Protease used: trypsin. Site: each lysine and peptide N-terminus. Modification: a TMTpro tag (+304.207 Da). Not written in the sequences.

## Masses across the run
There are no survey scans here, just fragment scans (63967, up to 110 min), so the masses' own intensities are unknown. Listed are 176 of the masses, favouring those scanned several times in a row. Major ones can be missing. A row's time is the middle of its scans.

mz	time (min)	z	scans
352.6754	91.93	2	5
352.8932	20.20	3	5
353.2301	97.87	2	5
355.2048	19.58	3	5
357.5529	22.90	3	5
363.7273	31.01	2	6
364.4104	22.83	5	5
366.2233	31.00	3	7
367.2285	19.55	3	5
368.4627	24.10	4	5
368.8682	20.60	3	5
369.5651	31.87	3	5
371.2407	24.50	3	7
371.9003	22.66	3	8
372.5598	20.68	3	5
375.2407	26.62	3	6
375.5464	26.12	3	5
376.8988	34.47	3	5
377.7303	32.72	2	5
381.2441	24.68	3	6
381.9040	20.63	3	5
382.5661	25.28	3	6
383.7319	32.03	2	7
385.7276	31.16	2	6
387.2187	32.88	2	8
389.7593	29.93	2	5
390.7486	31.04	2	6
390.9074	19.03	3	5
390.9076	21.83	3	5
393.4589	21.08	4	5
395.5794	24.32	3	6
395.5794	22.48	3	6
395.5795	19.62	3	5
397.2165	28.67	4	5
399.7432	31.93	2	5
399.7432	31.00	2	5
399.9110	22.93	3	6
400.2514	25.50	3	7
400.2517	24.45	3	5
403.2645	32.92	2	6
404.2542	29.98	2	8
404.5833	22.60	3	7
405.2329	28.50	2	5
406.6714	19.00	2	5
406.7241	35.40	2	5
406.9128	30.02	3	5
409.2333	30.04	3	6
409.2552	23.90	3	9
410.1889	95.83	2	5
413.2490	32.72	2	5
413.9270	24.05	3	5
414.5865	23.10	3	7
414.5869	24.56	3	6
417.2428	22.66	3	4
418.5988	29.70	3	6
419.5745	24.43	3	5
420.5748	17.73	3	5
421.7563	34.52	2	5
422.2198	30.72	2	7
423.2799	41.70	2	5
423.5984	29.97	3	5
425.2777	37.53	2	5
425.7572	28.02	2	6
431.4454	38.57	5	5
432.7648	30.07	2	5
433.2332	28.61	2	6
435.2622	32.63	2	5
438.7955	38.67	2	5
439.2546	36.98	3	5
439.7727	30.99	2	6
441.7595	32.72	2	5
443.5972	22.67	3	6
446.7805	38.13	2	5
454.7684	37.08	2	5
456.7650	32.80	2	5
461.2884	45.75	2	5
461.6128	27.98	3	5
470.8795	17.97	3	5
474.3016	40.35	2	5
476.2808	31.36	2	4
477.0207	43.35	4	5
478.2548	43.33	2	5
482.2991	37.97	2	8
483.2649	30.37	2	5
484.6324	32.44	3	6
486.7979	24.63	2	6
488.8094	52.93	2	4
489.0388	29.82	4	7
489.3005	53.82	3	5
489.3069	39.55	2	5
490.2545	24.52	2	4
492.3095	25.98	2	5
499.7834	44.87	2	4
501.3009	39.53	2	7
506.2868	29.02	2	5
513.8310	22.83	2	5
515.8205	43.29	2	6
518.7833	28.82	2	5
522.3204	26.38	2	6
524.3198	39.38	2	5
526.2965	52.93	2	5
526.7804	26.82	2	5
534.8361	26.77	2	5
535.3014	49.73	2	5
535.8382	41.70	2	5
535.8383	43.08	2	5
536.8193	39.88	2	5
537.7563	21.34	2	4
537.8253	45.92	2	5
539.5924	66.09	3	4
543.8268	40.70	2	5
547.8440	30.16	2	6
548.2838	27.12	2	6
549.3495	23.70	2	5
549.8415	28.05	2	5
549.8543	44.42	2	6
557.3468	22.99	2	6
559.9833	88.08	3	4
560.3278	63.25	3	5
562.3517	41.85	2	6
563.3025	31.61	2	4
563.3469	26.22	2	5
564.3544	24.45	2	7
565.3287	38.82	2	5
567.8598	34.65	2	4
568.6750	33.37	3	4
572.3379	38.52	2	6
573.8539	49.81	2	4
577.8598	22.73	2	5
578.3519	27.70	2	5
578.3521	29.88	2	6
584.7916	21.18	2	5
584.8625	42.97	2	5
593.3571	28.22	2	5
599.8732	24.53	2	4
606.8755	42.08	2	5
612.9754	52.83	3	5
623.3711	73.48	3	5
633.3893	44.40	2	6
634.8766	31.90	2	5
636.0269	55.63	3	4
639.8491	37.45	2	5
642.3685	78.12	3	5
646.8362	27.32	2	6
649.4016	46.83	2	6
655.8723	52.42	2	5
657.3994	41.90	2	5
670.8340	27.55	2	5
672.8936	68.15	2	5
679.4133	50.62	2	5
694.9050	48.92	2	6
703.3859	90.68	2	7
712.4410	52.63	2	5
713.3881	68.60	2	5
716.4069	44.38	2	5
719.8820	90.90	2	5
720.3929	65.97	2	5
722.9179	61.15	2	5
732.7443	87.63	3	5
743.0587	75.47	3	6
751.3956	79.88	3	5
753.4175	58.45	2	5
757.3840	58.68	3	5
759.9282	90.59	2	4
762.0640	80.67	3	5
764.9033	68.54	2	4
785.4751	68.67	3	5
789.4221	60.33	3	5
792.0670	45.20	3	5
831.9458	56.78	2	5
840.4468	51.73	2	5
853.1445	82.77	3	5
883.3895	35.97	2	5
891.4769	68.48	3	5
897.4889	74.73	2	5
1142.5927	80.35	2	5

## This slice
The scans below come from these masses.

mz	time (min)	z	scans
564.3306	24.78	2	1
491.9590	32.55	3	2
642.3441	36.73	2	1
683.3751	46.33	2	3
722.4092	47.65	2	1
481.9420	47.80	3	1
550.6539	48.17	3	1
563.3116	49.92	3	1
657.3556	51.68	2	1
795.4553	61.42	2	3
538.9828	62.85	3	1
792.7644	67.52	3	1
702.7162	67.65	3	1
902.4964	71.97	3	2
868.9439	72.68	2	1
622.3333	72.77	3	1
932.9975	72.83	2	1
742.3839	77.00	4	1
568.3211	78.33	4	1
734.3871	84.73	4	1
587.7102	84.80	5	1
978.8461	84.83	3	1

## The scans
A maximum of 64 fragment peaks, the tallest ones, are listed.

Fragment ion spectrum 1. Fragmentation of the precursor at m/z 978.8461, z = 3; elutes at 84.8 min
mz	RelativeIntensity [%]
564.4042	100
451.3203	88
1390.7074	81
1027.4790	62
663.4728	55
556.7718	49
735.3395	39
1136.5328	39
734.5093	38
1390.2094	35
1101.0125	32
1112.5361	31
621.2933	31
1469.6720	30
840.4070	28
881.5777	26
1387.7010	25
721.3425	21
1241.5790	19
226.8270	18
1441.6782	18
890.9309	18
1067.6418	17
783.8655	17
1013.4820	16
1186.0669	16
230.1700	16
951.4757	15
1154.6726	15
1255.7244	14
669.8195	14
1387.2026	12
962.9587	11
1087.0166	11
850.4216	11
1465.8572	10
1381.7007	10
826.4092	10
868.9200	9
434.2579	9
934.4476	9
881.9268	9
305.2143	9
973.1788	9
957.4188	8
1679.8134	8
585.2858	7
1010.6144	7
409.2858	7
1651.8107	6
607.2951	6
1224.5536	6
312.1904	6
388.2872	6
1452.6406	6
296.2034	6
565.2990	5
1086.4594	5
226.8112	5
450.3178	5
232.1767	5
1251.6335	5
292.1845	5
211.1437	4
Proposed sequence: EMFREDEPMPLTSGEFAVLK
Est. probability: 99%
Labelled peaks:
211.1437 internal PL
305.2143 cleaved tag
312.1904 internal PLT
434.2579 b1+
451.3203 y1+
556.7718 b6++
564.4042 y2+
565.2990 b2+
585.2858 internal PLTSGE
621.2933 b7++
663.4728 y3+
669.8195 b8++
734.5093 y4+
735.3395 b9++
783.8655 b10++
840.4070 b11++
881.5777 y5+
881.9268 b12-H2O++
890.9309 b12++
934.4476 b13++
962.9587 b14++
973.1788 p-NH3+++
1010.6144 y6+
1027.4790 b15++
1067.6418 y7+
1101.0125 b16++
1112.5361 b6+
1136.5328 b17++
1154.6726 y8+
1186.0669 b18++
1224.5536 b7-NH3+
1241.5790 b7+
1255.7244 y9+
1441.6782 a9+
1452.6406 b9-NH3+
1465.8572 y11+
1469.6720 b9+
1651.8107 a11+
1679.8134 b11+

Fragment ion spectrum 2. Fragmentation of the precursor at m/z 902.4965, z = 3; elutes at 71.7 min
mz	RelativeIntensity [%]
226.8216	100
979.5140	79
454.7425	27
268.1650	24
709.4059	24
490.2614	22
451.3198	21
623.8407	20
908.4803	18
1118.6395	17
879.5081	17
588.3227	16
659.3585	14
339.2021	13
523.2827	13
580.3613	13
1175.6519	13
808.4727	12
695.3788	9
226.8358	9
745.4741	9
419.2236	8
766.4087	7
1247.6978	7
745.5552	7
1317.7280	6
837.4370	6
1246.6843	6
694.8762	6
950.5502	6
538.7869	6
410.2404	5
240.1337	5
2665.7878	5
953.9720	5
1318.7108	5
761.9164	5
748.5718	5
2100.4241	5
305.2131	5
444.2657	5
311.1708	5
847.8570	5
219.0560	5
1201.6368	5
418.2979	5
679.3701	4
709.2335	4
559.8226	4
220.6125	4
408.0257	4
Proposed sequence: W[+31.9898]GVSAAAPVAAAAAGPAAAVEEK
Est. probability: 90%
Labelled peaks:
240.1337 internal AAP
268.1650 internal APV
305.2131 cleaved tag
311.1708 internal AAAP
339.2021 internal AAPV
410.2404 internal PVAAA
451.3198 y1+
523.2827 b1+
559.8226 y8++
580.3613 y2+
588.3227 y9++
623.8407 y10++
659.3585 y11++
679.3701 b3+
694.8762 y12++
695.3788 y12++ 13C
709.4059 y3+
766.4087 b4+
808.4727 y4+
837.4370 b5+
879.5081 y5+
908.4803 b6+
950.5502 y6+
979.5140 b7+
1118.6395 y8+
1175.6519 b9+
1246.6843 b10+
1247.6978 b10+ 13C
1317.7280 b11+

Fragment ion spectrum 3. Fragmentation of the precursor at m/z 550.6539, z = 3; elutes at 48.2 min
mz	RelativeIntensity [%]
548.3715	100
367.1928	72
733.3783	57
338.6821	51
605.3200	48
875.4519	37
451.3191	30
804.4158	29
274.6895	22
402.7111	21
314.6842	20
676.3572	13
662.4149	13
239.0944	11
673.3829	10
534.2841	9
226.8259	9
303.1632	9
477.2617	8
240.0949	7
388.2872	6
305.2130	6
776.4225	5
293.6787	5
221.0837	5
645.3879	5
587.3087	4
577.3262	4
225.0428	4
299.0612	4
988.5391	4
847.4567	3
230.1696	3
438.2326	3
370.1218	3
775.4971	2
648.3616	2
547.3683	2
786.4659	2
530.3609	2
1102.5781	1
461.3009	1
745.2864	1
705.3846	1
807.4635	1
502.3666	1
Proposed sequence: GDGAAGAALNPK
Est. probability: 99%
Labelled peaks:
274.6895 y2++
305.2130 cleaved tag
451.3191 y1+
477.2617 b2+
530.3609 y2-H2O+
534.2841 b3+
548.3715 y2+
577.3262 a4+
587.3087 b4-H2O+
605.3200 b4+
645.3879 y3-NH3+
648.3616 a5+
662.4149 y3+
676.3572 b5+
705.3846 a6+
733.3783 b6+
775.4971 y4+
776.4225 a7+
804.4158 b7+
847.4567 a8+
875.4519 b8+
988.5391 b9+
1102.5781 b10+

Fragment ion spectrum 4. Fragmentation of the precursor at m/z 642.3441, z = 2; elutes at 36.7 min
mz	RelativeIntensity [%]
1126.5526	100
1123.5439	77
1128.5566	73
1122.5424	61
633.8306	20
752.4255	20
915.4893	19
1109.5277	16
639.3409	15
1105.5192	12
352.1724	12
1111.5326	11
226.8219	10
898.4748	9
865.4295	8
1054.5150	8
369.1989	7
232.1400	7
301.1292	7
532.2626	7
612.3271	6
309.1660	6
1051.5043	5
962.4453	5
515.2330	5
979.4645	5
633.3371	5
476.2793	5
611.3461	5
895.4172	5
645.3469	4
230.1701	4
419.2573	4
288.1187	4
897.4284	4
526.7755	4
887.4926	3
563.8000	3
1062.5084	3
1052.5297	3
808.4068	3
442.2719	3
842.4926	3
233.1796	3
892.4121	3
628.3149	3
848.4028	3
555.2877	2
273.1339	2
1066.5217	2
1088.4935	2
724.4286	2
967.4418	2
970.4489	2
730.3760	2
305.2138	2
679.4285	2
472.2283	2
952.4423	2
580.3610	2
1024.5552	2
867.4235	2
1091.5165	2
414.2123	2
Proposed sequence: NGYLYHGR
Est. probability: 99%
Labelled peaks:
232.1400 y2+
305.2138 cleaved tag
352.1724 y3-NH3+
369.1989 y3+
414.2123 internal LYH
419.2573 b1+
476.2793 b2+
515.2330 y4-NH3+
526.7755 b6++
532.2626 y4+
555.2877 b7++
611.3461 a3+
628.3149 y5-NH3+
633.3371 p-H2O++
633.8306 p-NH3++
639.3409 b3+
645.3469 y5+
724.4286 a4+
752.4255 b4+
808.4068 y6+
848.4028 y7-NH3+
865.4295 y7+
887.4926 a5+
915.4893 b5+

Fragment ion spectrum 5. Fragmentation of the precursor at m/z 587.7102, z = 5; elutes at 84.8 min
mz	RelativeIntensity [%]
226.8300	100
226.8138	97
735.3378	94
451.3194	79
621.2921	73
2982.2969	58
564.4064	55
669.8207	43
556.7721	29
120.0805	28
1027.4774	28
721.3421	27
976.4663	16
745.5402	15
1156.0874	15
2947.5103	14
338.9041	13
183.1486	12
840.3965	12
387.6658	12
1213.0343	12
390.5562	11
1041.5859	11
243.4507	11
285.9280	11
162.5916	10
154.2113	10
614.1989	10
Same neutral mass as scan 1, in a different charge state and at about the same time. Shared peaks include scan 1's b6++, b7++, b8++, b9++, b15++, y1+ and y2+.
Proposed sequence: EMFREDEPMPLTSGEFAVLK
Est. probability: 90%
Labelled peaks:
120.0805 immonium F
451.3194 y1+
556.7721 b6++
564.4064 y2+
621.2921 b7++
669.8207 b8++
735.3378 b9++
1027.4774 b15++

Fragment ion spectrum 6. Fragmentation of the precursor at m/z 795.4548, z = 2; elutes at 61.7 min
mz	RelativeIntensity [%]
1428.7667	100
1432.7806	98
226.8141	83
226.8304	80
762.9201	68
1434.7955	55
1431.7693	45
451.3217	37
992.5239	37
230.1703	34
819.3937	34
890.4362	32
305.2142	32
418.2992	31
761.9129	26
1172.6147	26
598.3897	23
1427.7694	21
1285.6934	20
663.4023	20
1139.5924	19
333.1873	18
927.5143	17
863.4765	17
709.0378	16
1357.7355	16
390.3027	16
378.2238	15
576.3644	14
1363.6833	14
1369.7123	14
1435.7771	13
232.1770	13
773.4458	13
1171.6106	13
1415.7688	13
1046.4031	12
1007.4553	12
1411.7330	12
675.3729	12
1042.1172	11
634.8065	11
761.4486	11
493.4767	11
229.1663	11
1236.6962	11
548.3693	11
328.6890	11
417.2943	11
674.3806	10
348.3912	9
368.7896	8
Proposed sequence: LGTSAEEFK
Est. probability: 99%
Labelled peaks:
305.2142 cleaved tag
390.3027 a1+
418.2992 b1+
451.3217 y1+
548.3693 a3+
576.3644 b3+
598.3897 y2+
663.4023 b4+
863.4765 b6+
927.5143 y5+
992.5239 b7+
1139.5924 b8+
1172.6147 y8+

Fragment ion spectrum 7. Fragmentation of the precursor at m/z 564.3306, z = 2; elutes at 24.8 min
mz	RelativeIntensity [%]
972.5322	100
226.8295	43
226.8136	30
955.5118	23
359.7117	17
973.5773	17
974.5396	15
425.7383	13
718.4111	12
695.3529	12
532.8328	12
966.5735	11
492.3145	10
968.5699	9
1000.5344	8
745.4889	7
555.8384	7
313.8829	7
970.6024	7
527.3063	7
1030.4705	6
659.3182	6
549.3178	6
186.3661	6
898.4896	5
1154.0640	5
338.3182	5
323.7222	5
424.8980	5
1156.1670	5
Proposed sequence: no peptide assigned

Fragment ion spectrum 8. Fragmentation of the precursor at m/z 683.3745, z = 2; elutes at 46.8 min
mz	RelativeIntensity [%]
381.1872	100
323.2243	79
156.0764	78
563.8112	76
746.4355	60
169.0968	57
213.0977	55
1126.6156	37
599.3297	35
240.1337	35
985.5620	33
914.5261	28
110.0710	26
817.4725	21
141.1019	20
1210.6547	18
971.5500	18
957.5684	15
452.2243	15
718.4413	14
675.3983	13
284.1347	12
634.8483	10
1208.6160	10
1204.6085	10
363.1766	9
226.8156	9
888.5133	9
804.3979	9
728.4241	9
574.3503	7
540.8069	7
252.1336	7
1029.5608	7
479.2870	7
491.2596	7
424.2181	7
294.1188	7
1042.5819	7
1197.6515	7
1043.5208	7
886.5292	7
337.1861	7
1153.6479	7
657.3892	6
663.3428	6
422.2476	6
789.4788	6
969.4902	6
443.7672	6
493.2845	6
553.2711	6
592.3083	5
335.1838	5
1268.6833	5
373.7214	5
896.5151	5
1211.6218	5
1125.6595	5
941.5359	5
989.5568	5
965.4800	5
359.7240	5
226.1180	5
Proposed sequence: PAAPATTAPAGH
Est. probability: 99%
Labelled peaks:
110.0710 immonium H
156.0764 y1+
213.0977 y2+
226.1180 internal PAG
240.1337 internal AAP
284.1347 y3+
363.1766 y4-H2O+
381.1872 y4+
452.2243 y5+
553.2711 y6+
804.3979 y9-H2O+
886.5292 a7+
896.5151 b7-H2O+
914.5261 b7+
957.5684 a8+
985.5620 b8+
1125.6595 a10+
1153.6479 b10+

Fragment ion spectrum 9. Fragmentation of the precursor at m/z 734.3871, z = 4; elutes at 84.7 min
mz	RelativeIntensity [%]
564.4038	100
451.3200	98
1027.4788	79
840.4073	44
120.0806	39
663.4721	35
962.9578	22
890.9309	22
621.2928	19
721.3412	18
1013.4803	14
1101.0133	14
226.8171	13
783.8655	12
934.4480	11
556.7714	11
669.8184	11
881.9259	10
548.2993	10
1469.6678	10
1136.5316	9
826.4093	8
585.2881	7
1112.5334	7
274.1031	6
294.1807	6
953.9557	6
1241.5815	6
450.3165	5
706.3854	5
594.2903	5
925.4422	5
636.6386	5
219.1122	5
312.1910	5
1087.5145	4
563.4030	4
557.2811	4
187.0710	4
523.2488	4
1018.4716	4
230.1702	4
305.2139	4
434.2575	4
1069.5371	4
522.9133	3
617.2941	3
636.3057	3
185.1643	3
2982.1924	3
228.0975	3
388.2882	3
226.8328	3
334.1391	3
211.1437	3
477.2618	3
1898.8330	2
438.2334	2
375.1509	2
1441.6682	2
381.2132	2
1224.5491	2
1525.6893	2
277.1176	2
Same neutral mass as scan 1, in a different charge state and at about the same time. The peaks in common include scan 1's b13++, b14++, b15++, b16++, b17++, y1+, y2+ and y3+.
Proposed sequence: EMFREDEPMPLTSGEFAVLK
Est. probability: 99%
Labelled peaks:
120.0806 immonium F
187.0710 internal GE
211.1437 internal PL
219.1122 internal FA
274.1031 internal SGE
277.1176 internal EF
294.1807 internal PLT-H2O
305.2139 cleaved tag
312.1910 internal PLT
334.1391 internal GEF
375.1509 internal TSGE
434.2575 b1+
451.3200 y1+
556.7714 b6++
564.4038 y2+
585.2881 internal PLTSGE
621.2928 b7++
663.4721 y3+
669.8184 b8++
783.8655 b10++
840.4073 b11++
881.9259 b12-H2O++
890.9309 b12++
925.4422 b13-H2O++
934.4480 b13++
953.9557 b14-H2O++
962.9578 b14++
1018.4716 b15-H2O++
1027.4788 b15++
1101.0133 b16++
1112.5334 b6+
1136.5316 b17++
1224.5491 b7-NH3+
1241.5815 b7+
1441.6682 a9+
1469.6678 b9+

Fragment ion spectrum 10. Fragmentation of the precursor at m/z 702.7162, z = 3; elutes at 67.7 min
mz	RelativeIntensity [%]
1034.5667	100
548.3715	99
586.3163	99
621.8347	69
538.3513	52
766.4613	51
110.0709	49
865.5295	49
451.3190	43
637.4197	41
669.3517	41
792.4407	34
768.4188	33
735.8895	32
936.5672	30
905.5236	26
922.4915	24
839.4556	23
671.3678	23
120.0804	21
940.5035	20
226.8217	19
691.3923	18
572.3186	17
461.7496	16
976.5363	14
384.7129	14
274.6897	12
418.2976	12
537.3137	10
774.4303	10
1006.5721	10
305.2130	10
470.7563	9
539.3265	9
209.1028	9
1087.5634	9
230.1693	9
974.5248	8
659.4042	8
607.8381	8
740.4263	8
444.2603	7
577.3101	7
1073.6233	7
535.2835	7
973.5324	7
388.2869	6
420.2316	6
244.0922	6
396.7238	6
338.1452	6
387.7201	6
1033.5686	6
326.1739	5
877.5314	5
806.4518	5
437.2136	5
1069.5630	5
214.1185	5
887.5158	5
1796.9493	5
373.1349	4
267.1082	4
Proposed sequence: GYSGVATFVNEEPK
Est. probability: 98%
Labelled peaks:
120.0804 immonium F
274.6897 y2++
305.2130 cleaved tag
373.1349 internal NEE
451.3190 y1+
548.3715 y2+
659.4042 y3-H2O+
669.3517 b4+
740.4263 a5+
768.4188 b5+
806.4518 y4+
839.4556 b6+
922.4915 b7-H2O+
940.5035 b7+
1069.5630 b8-H2O+
1087.5634 b8+
Probably mixed in: LSGETLEHAVEVSK (3+), giving y2+ 538.3513, y3+ 637.4197, b4+ 691.3923, y4+ 766.4613, b5+ 792.4407, y5+ 865.5295, b6+ 905.5236, y6+ 936.5672, b7+ 1034.5667, y7+ 1073.6233

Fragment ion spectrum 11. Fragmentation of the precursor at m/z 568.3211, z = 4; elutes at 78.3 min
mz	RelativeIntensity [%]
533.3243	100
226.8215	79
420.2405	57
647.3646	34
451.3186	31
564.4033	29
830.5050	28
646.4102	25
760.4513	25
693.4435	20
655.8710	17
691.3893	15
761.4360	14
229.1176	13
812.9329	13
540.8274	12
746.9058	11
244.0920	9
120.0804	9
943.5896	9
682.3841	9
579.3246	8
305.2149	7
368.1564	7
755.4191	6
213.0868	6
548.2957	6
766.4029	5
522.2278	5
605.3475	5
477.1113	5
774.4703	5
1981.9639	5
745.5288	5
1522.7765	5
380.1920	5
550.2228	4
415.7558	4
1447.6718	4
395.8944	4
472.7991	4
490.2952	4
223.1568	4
Proposed sequence: N[+0.9840]LLDQATEHLHELK
Est. probability: 99%
Labelled peaks:
229.1176 internal LD
244.0920 internal DQ
305.2149 cleaved tag
368.1564 internal TEH
380.1920 internal EHL
415.7558 y4++
420.2405 b1+
451.3186 y1+
533.3243 b2+
540.8274 y6++
564.4033 y2+
605.3475 y7++
646.4102 b3+
647.3646 y8-NH3++
655.8710 y8++
682.3841 y9-H2O++
691.3893 y9++
693.4435 y3+
746.9058 y10-NH3++
755.4191 y10++
761.4360 b4+
812.9329 y11++
830.5050 y4+
943.5896 y5+

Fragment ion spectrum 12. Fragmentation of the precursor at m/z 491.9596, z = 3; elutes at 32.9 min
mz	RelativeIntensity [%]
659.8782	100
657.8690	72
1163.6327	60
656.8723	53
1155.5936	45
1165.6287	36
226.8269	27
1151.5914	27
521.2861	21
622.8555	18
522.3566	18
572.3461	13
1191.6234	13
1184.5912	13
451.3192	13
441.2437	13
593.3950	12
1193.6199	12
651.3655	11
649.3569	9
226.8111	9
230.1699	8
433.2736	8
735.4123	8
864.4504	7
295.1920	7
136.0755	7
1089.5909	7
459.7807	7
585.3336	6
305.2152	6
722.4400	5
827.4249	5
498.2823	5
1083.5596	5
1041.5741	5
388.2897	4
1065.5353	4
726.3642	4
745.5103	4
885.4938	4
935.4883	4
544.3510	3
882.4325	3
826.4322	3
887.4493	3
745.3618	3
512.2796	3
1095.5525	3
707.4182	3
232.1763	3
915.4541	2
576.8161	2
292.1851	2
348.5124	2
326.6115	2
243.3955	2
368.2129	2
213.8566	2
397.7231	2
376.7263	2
Proposed sequence: QRYEAAK
Est. probability: 99%
Labelled peaks:
136.0755 immonium Y
295.1920 b2++
305.2152 cleaved tag
368.2129 b3-NH3++
376.7263 b3++
433.2736 b1+
441.2437 b4++
451.3192 y1+
512.2796 b6++
522.3566 y2+
572.3461 b2-NH3+
593.3950 y3+
722.4400 y4+
735.4123 b3-NH3+
864.4504 b4-NH3+
885.4938 y5+
935.4883 b5-NH3+

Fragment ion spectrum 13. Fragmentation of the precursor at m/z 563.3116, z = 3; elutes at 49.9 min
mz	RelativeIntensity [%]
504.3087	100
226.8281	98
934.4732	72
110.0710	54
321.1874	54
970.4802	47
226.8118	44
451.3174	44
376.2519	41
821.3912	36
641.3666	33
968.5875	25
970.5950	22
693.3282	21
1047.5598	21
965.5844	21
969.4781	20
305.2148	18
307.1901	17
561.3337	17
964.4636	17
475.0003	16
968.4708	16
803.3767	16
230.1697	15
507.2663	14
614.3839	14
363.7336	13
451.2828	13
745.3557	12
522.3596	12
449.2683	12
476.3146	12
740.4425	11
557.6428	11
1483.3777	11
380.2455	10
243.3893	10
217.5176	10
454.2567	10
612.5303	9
Proposed sequence: AQHILQGEQGFR
Est. probability: 99%
Labelled peaks:
110.0710 immonium H
305.2148 cleaved tag
321.1874 b3++
376.2519 b1+
476.3146 a2+
504.3087 b2+
507.2663 y4+
641.3666 b3+
693.3282 y6+
803.3767 y7-H2O+
821.3912 y7+
934.4732 y8+
1047.5598 y9+

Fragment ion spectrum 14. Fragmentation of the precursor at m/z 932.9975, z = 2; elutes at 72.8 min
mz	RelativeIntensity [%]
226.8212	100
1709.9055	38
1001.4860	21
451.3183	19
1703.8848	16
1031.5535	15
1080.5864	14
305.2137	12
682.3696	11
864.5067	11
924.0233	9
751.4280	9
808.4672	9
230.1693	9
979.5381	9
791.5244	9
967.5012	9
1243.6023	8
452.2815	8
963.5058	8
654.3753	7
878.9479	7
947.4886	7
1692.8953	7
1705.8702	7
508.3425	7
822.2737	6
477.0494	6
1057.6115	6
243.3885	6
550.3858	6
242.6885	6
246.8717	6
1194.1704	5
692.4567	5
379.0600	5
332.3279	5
Proposed sequence: FTEGFDIENGK
Est. probability: 99%
Labelled peaks:
305.2137 cleaved tag
451.3183 y1+
452.2815 b1+
508.3425 y2+
654.3753 a3+
682.3696 b3+
751.4280 y4+
864.5067 y5+
979.5381 y6+
1001.4860 b6+
1243.6023 b8+

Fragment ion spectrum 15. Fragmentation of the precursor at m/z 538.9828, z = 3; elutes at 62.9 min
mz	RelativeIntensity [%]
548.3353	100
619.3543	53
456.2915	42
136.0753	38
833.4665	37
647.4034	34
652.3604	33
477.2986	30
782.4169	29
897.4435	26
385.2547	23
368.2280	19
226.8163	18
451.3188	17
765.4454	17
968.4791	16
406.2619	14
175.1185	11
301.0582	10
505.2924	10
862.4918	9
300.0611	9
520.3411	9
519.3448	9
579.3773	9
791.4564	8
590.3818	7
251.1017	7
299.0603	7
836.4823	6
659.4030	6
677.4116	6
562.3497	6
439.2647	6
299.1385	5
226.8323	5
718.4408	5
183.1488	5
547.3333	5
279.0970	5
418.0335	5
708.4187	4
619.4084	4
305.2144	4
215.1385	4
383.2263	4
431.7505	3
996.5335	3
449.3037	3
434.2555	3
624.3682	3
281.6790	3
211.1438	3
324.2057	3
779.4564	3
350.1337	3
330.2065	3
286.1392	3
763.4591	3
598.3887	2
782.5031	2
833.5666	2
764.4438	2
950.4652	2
Proposed sequence: EAFLAAEQK
Est. probability: 99%
Labelled peaks:
281.6790 y2-NH3++
305.2144 cleaved tag
406.2619 a1+
434.2555 b1+
451.3188 y1+
477.2986 a2+
505.2924 b2+
562.3497 y2-NH3+
579.3773 y2+
624.3682 a3+
652.3604 b3+
708.4187 y3+
765.4454 b4+
779.4564 y4+
833.4665 y5-NH3+
836.4823 b5+

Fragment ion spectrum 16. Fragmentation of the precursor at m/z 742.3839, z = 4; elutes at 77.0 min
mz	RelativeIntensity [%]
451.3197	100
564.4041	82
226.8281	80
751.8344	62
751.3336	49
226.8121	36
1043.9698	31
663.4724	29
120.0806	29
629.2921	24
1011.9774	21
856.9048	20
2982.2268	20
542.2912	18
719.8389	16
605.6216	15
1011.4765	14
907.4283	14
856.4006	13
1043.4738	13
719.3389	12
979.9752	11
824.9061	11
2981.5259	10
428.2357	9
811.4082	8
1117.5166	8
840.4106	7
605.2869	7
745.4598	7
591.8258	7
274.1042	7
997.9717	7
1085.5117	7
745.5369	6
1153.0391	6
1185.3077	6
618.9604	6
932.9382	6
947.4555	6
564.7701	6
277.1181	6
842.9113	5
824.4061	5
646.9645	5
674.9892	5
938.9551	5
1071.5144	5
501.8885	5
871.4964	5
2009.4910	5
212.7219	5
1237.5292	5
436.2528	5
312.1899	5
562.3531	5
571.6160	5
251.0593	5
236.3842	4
Compared with scan 9, the neutral mass is about 31.99 Da heavier. Shared peaks include that scan's y1+, y2+ and y3+. Shifted by that mass, divided by the ion's charge: scan 9's b11++ to 856.4006, b15++ to 1043.4738.
Proposed sequence: EM[+15.9949]FREDEPM[+15.9949]PLTSGEFAVLK
Est. probability: 90%
Labelled peaks:
120.0806 immonium F
274.1042 internal SGE
312.1899 internal PLT
451.3197 y1+
564.4041 y2+
564.7701 b6++
629.2921 b7++
663.4724 y3+
751.3336 b9++
751.8344 b9++ 13C
856.4006 b11++
856.9048 b11++ 13C
1043.4738 b15++
1043.9698 b15++ 13C

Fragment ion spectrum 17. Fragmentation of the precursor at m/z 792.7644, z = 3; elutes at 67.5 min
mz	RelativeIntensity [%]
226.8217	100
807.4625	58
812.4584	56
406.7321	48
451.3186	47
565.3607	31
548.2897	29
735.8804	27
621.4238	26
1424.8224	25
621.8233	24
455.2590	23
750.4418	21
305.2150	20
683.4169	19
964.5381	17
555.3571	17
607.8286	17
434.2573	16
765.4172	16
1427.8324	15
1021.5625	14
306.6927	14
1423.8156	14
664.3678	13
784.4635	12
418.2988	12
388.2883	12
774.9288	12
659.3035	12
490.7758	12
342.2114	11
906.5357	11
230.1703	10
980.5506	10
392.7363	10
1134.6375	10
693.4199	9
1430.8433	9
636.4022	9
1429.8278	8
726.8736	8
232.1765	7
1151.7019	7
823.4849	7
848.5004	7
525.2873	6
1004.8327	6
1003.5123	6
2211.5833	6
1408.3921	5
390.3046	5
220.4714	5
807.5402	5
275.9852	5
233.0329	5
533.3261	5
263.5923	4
Proposed sequence: LHGAEPAN[+0.9840]FLDVGGGANK
Est. probability: 99%
Labelled peaks:
305.2150 cleaved tag
306.6927 b3++
342.2114 b4++
390.3046 a1+
406.7321 b5++
418.2988 b1+
451.3186 y1+
455.2590 b6++
490.7758 b7++
548.2897 b8++
555.3571 b2+
565.3607 y2+
621.8233 b9++
636.4022 y3+
659.3035 internal PAN[+0.9840]FLD
683.4169 b4+
693.4199 y4+
726.8736 b11-H2O++
735.8804 b11++
750.4418 y5+
784.4635 a5+
807.4625 y6+
812.4584 b5+
906.5357 y7+
980.5506 b7+
1021.5625 y8+
1134.6375 y9+

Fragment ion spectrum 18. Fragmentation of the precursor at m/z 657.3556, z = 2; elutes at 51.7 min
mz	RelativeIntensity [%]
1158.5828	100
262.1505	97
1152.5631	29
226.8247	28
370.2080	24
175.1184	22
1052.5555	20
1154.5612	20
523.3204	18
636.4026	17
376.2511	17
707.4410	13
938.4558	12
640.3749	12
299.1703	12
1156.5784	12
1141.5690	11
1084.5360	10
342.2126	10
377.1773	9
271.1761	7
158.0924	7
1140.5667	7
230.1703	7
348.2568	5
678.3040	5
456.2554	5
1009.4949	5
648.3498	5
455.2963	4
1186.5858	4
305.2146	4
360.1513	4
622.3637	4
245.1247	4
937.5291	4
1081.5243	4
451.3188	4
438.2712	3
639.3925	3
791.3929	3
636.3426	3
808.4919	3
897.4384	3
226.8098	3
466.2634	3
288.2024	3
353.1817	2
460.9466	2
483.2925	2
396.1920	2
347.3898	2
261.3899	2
Proposed sequence: AFIATEDSR
Est. probability: 99%
Labelled peaks:
158.0924 y1-NH3+
175.1184 y1+
245.1247 y2-NH3+
262.1505 y2+
305.2146 cleaved tag
348.2568 a1+
360.1513 y3-NH3+
376.2511 b1+
377.1773 y3+
523.3204 b2+
636.4026 b3+
648.3498 p-H2O++
678.3040 y6+
707.4410 b4+
791.3929 y7+
808.4919 b5+
937.5291 b6+
938.4558 y8+
1052.5555 b7+

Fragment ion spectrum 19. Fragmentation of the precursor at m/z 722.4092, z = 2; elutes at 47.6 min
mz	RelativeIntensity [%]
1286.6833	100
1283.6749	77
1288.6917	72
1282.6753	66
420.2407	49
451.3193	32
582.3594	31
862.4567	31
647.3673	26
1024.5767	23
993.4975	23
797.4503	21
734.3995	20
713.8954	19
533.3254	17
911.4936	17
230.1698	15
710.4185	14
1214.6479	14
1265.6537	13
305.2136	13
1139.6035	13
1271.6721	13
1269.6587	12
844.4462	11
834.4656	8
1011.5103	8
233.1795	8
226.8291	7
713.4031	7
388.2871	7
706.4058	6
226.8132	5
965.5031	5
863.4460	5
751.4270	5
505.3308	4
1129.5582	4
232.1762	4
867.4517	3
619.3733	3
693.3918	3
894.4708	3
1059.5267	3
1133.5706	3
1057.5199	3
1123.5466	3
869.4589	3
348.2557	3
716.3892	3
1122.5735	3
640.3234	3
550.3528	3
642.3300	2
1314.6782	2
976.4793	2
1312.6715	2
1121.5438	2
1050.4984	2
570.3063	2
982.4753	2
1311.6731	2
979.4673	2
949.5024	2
Proposed sequence: DLNSQMK
Est. probability: 99%
Labelled peaks:
305.2136 cleaved tag
420.2407 b1+
451.3193 y1+
505.3308 a2+
533.3254 b2+
582.3594 y2+
619.3733 a3+
647.3673 b3+
693.3918 y3-NH3+
706.4058 a4+
710.4185 y3+
713.4031 p-H2O++
713.8954 p-NH3++
716.3892 b4-H2O+
734.3995 b4+
797.4503 y4+
834.4656 a5+
844.4462 b5-H2O+
862.4567 b5+
894.4708 y5-NH3+
911.4936 y5+
965.5031 a6+
976.4793 b6-NH3+
993.4975 b6+
1024.5767 y6+

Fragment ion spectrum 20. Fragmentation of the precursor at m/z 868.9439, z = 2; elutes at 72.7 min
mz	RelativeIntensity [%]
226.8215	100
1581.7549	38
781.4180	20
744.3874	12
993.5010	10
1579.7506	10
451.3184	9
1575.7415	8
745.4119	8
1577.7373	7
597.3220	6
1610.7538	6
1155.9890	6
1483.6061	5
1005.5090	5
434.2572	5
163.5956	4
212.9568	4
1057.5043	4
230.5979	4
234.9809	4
Proposed sequence: EYFPDTFSTAVR
Est. probability: 90%
Labelled peaks:
434.2572 b1+
597.3220 b2+
744.3874 b3+
781.4180 y7+
993.5010 y9+
1057.5043 b6+

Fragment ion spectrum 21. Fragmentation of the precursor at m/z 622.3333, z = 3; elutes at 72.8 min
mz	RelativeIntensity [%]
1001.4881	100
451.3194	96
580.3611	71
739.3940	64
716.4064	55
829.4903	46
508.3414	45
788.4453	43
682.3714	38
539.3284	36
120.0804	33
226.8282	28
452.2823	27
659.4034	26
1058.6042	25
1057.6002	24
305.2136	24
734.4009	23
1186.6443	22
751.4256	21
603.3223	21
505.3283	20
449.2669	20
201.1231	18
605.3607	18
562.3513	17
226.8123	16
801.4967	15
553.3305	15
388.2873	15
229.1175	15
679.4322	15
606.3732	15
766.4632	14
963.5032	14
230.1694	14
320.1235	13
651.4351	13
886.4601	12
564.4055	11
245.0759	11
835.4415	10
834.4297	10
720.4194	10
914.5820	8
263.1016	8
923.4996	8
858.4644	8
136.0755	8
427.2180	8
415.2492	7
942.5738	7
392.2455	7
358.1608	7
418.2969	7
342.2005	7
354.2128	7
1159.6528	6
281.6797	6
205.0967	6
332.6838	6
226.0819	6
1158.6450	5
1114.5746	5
Same neutral mass as scan 14, at another charge and at about the same time. The peaks in common include scan 14's b1+, b3+, b6+, y1+, y2+ and y4+.
Proposed sequence: FTEGFDIENGK
Est. probability: 99%
Labelled peaks:
120.0804 immonium F
305.2136 cleaved tag
320.1235 internal GFD
358.1608 internal DIE
451.3194 y1+
452.2823 b1+
508.3414 y2+
553.3305 b2+
605.3607 y3-NH3+
682.3714 b3+
734.4009 y4-NH3+
739.3940 b4+
751.4256 y4+
858.4644 a5+
886.4601 b5+
1001.4881 b6+
1114.5746 b7+

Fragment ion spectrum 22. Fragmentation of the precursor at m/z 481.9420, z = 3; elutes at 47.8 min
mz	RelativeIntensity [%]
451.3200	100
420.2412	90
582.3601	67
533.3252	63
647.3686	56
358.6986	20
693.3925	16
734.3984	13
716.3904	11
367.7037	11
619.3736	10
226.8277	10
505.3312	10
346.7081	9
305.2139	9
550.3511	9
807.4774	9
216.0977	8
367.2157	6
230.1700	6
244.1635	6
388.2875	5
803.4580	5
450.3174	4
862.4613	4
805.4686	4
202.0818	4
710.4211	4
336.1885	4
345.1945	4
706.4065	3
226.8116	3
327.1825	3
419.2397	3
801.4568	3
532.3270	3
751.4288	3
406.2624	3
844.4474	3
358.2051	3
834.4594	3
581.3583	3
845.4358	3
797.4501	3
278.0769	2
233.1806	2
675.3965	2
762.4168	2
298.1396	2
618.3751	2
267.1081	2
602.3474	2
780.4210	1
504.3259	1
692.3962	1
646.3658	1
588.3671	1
Same neutral mass as scan 19, in a different charge state and at about the same time. The peaks in common include that scan's b2+, b3+, b4+, b5+, y1+, y2+, y3+ and y4+.
Proposed sequence: DLNSQMK
Est. probability: 99%
Labelled peaks:
202.0818 internal NS
216.0977 internal SQ
305.2139 cleaved tag
420.2412 b1+
451.3200 y1+
505.3312 a2+
533.3252 b2+
582.3601 y2+
619.3736 a3+
647.3686 b3+
693.3925 y3-NH3+
706.4065 a4+
710.4211 y3+
716.3904 b4-H2O+
734.3984 b4+
780.4210 y4-NH3+
797.4501 y4+
834.4594 a5+
844.4474 b5-H2O+
845.4358 b5-NH3+
862.4613 b5+

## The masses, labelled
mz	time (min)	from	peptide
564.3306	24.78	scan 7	unassigned
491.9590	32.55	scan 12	QRYEAAK
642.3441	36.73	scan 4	NGYLYHGR
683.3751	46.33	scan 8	PAAPATTAPAGH
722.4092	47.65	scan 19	DLNSQMK
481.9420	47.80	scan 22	DLNSQMK
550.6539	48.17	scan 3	GDGAAGAALNPK
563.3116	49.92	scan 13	AQHILQGEQGFR
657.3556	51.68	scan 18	AFIATEDSR
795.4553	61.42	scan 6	LGTSAEEFK
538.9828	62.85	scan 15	EAFLAAEQK
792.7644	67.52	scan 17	LHGAEPAN[+0.9840]FLDVGGGANK
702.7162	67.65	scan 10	GYSGVATFVNEEPK
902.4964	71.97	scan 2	W[+31.9898]GVSAAAPVAAAAAGPAAAVEEK
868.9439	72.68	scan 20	EYFPDTFSTAVR
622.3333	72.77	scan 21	FTEGFDIENGK
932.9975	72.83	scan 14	FTEGFDIENGK
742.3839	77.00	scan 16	EM[+15.9949]FREDEPM[+15.9949]PLTSGEFAVLK
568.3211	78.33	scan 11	N[+0.9840]LLDQATEHLHELK
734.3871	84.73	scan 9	EMFREDEPMPLTSGEFAVLK
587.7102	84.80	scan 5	EMFREDEPMPLTSGEFAVLK
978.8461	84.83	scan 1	EMFREDEPMPLTSGEFAVLK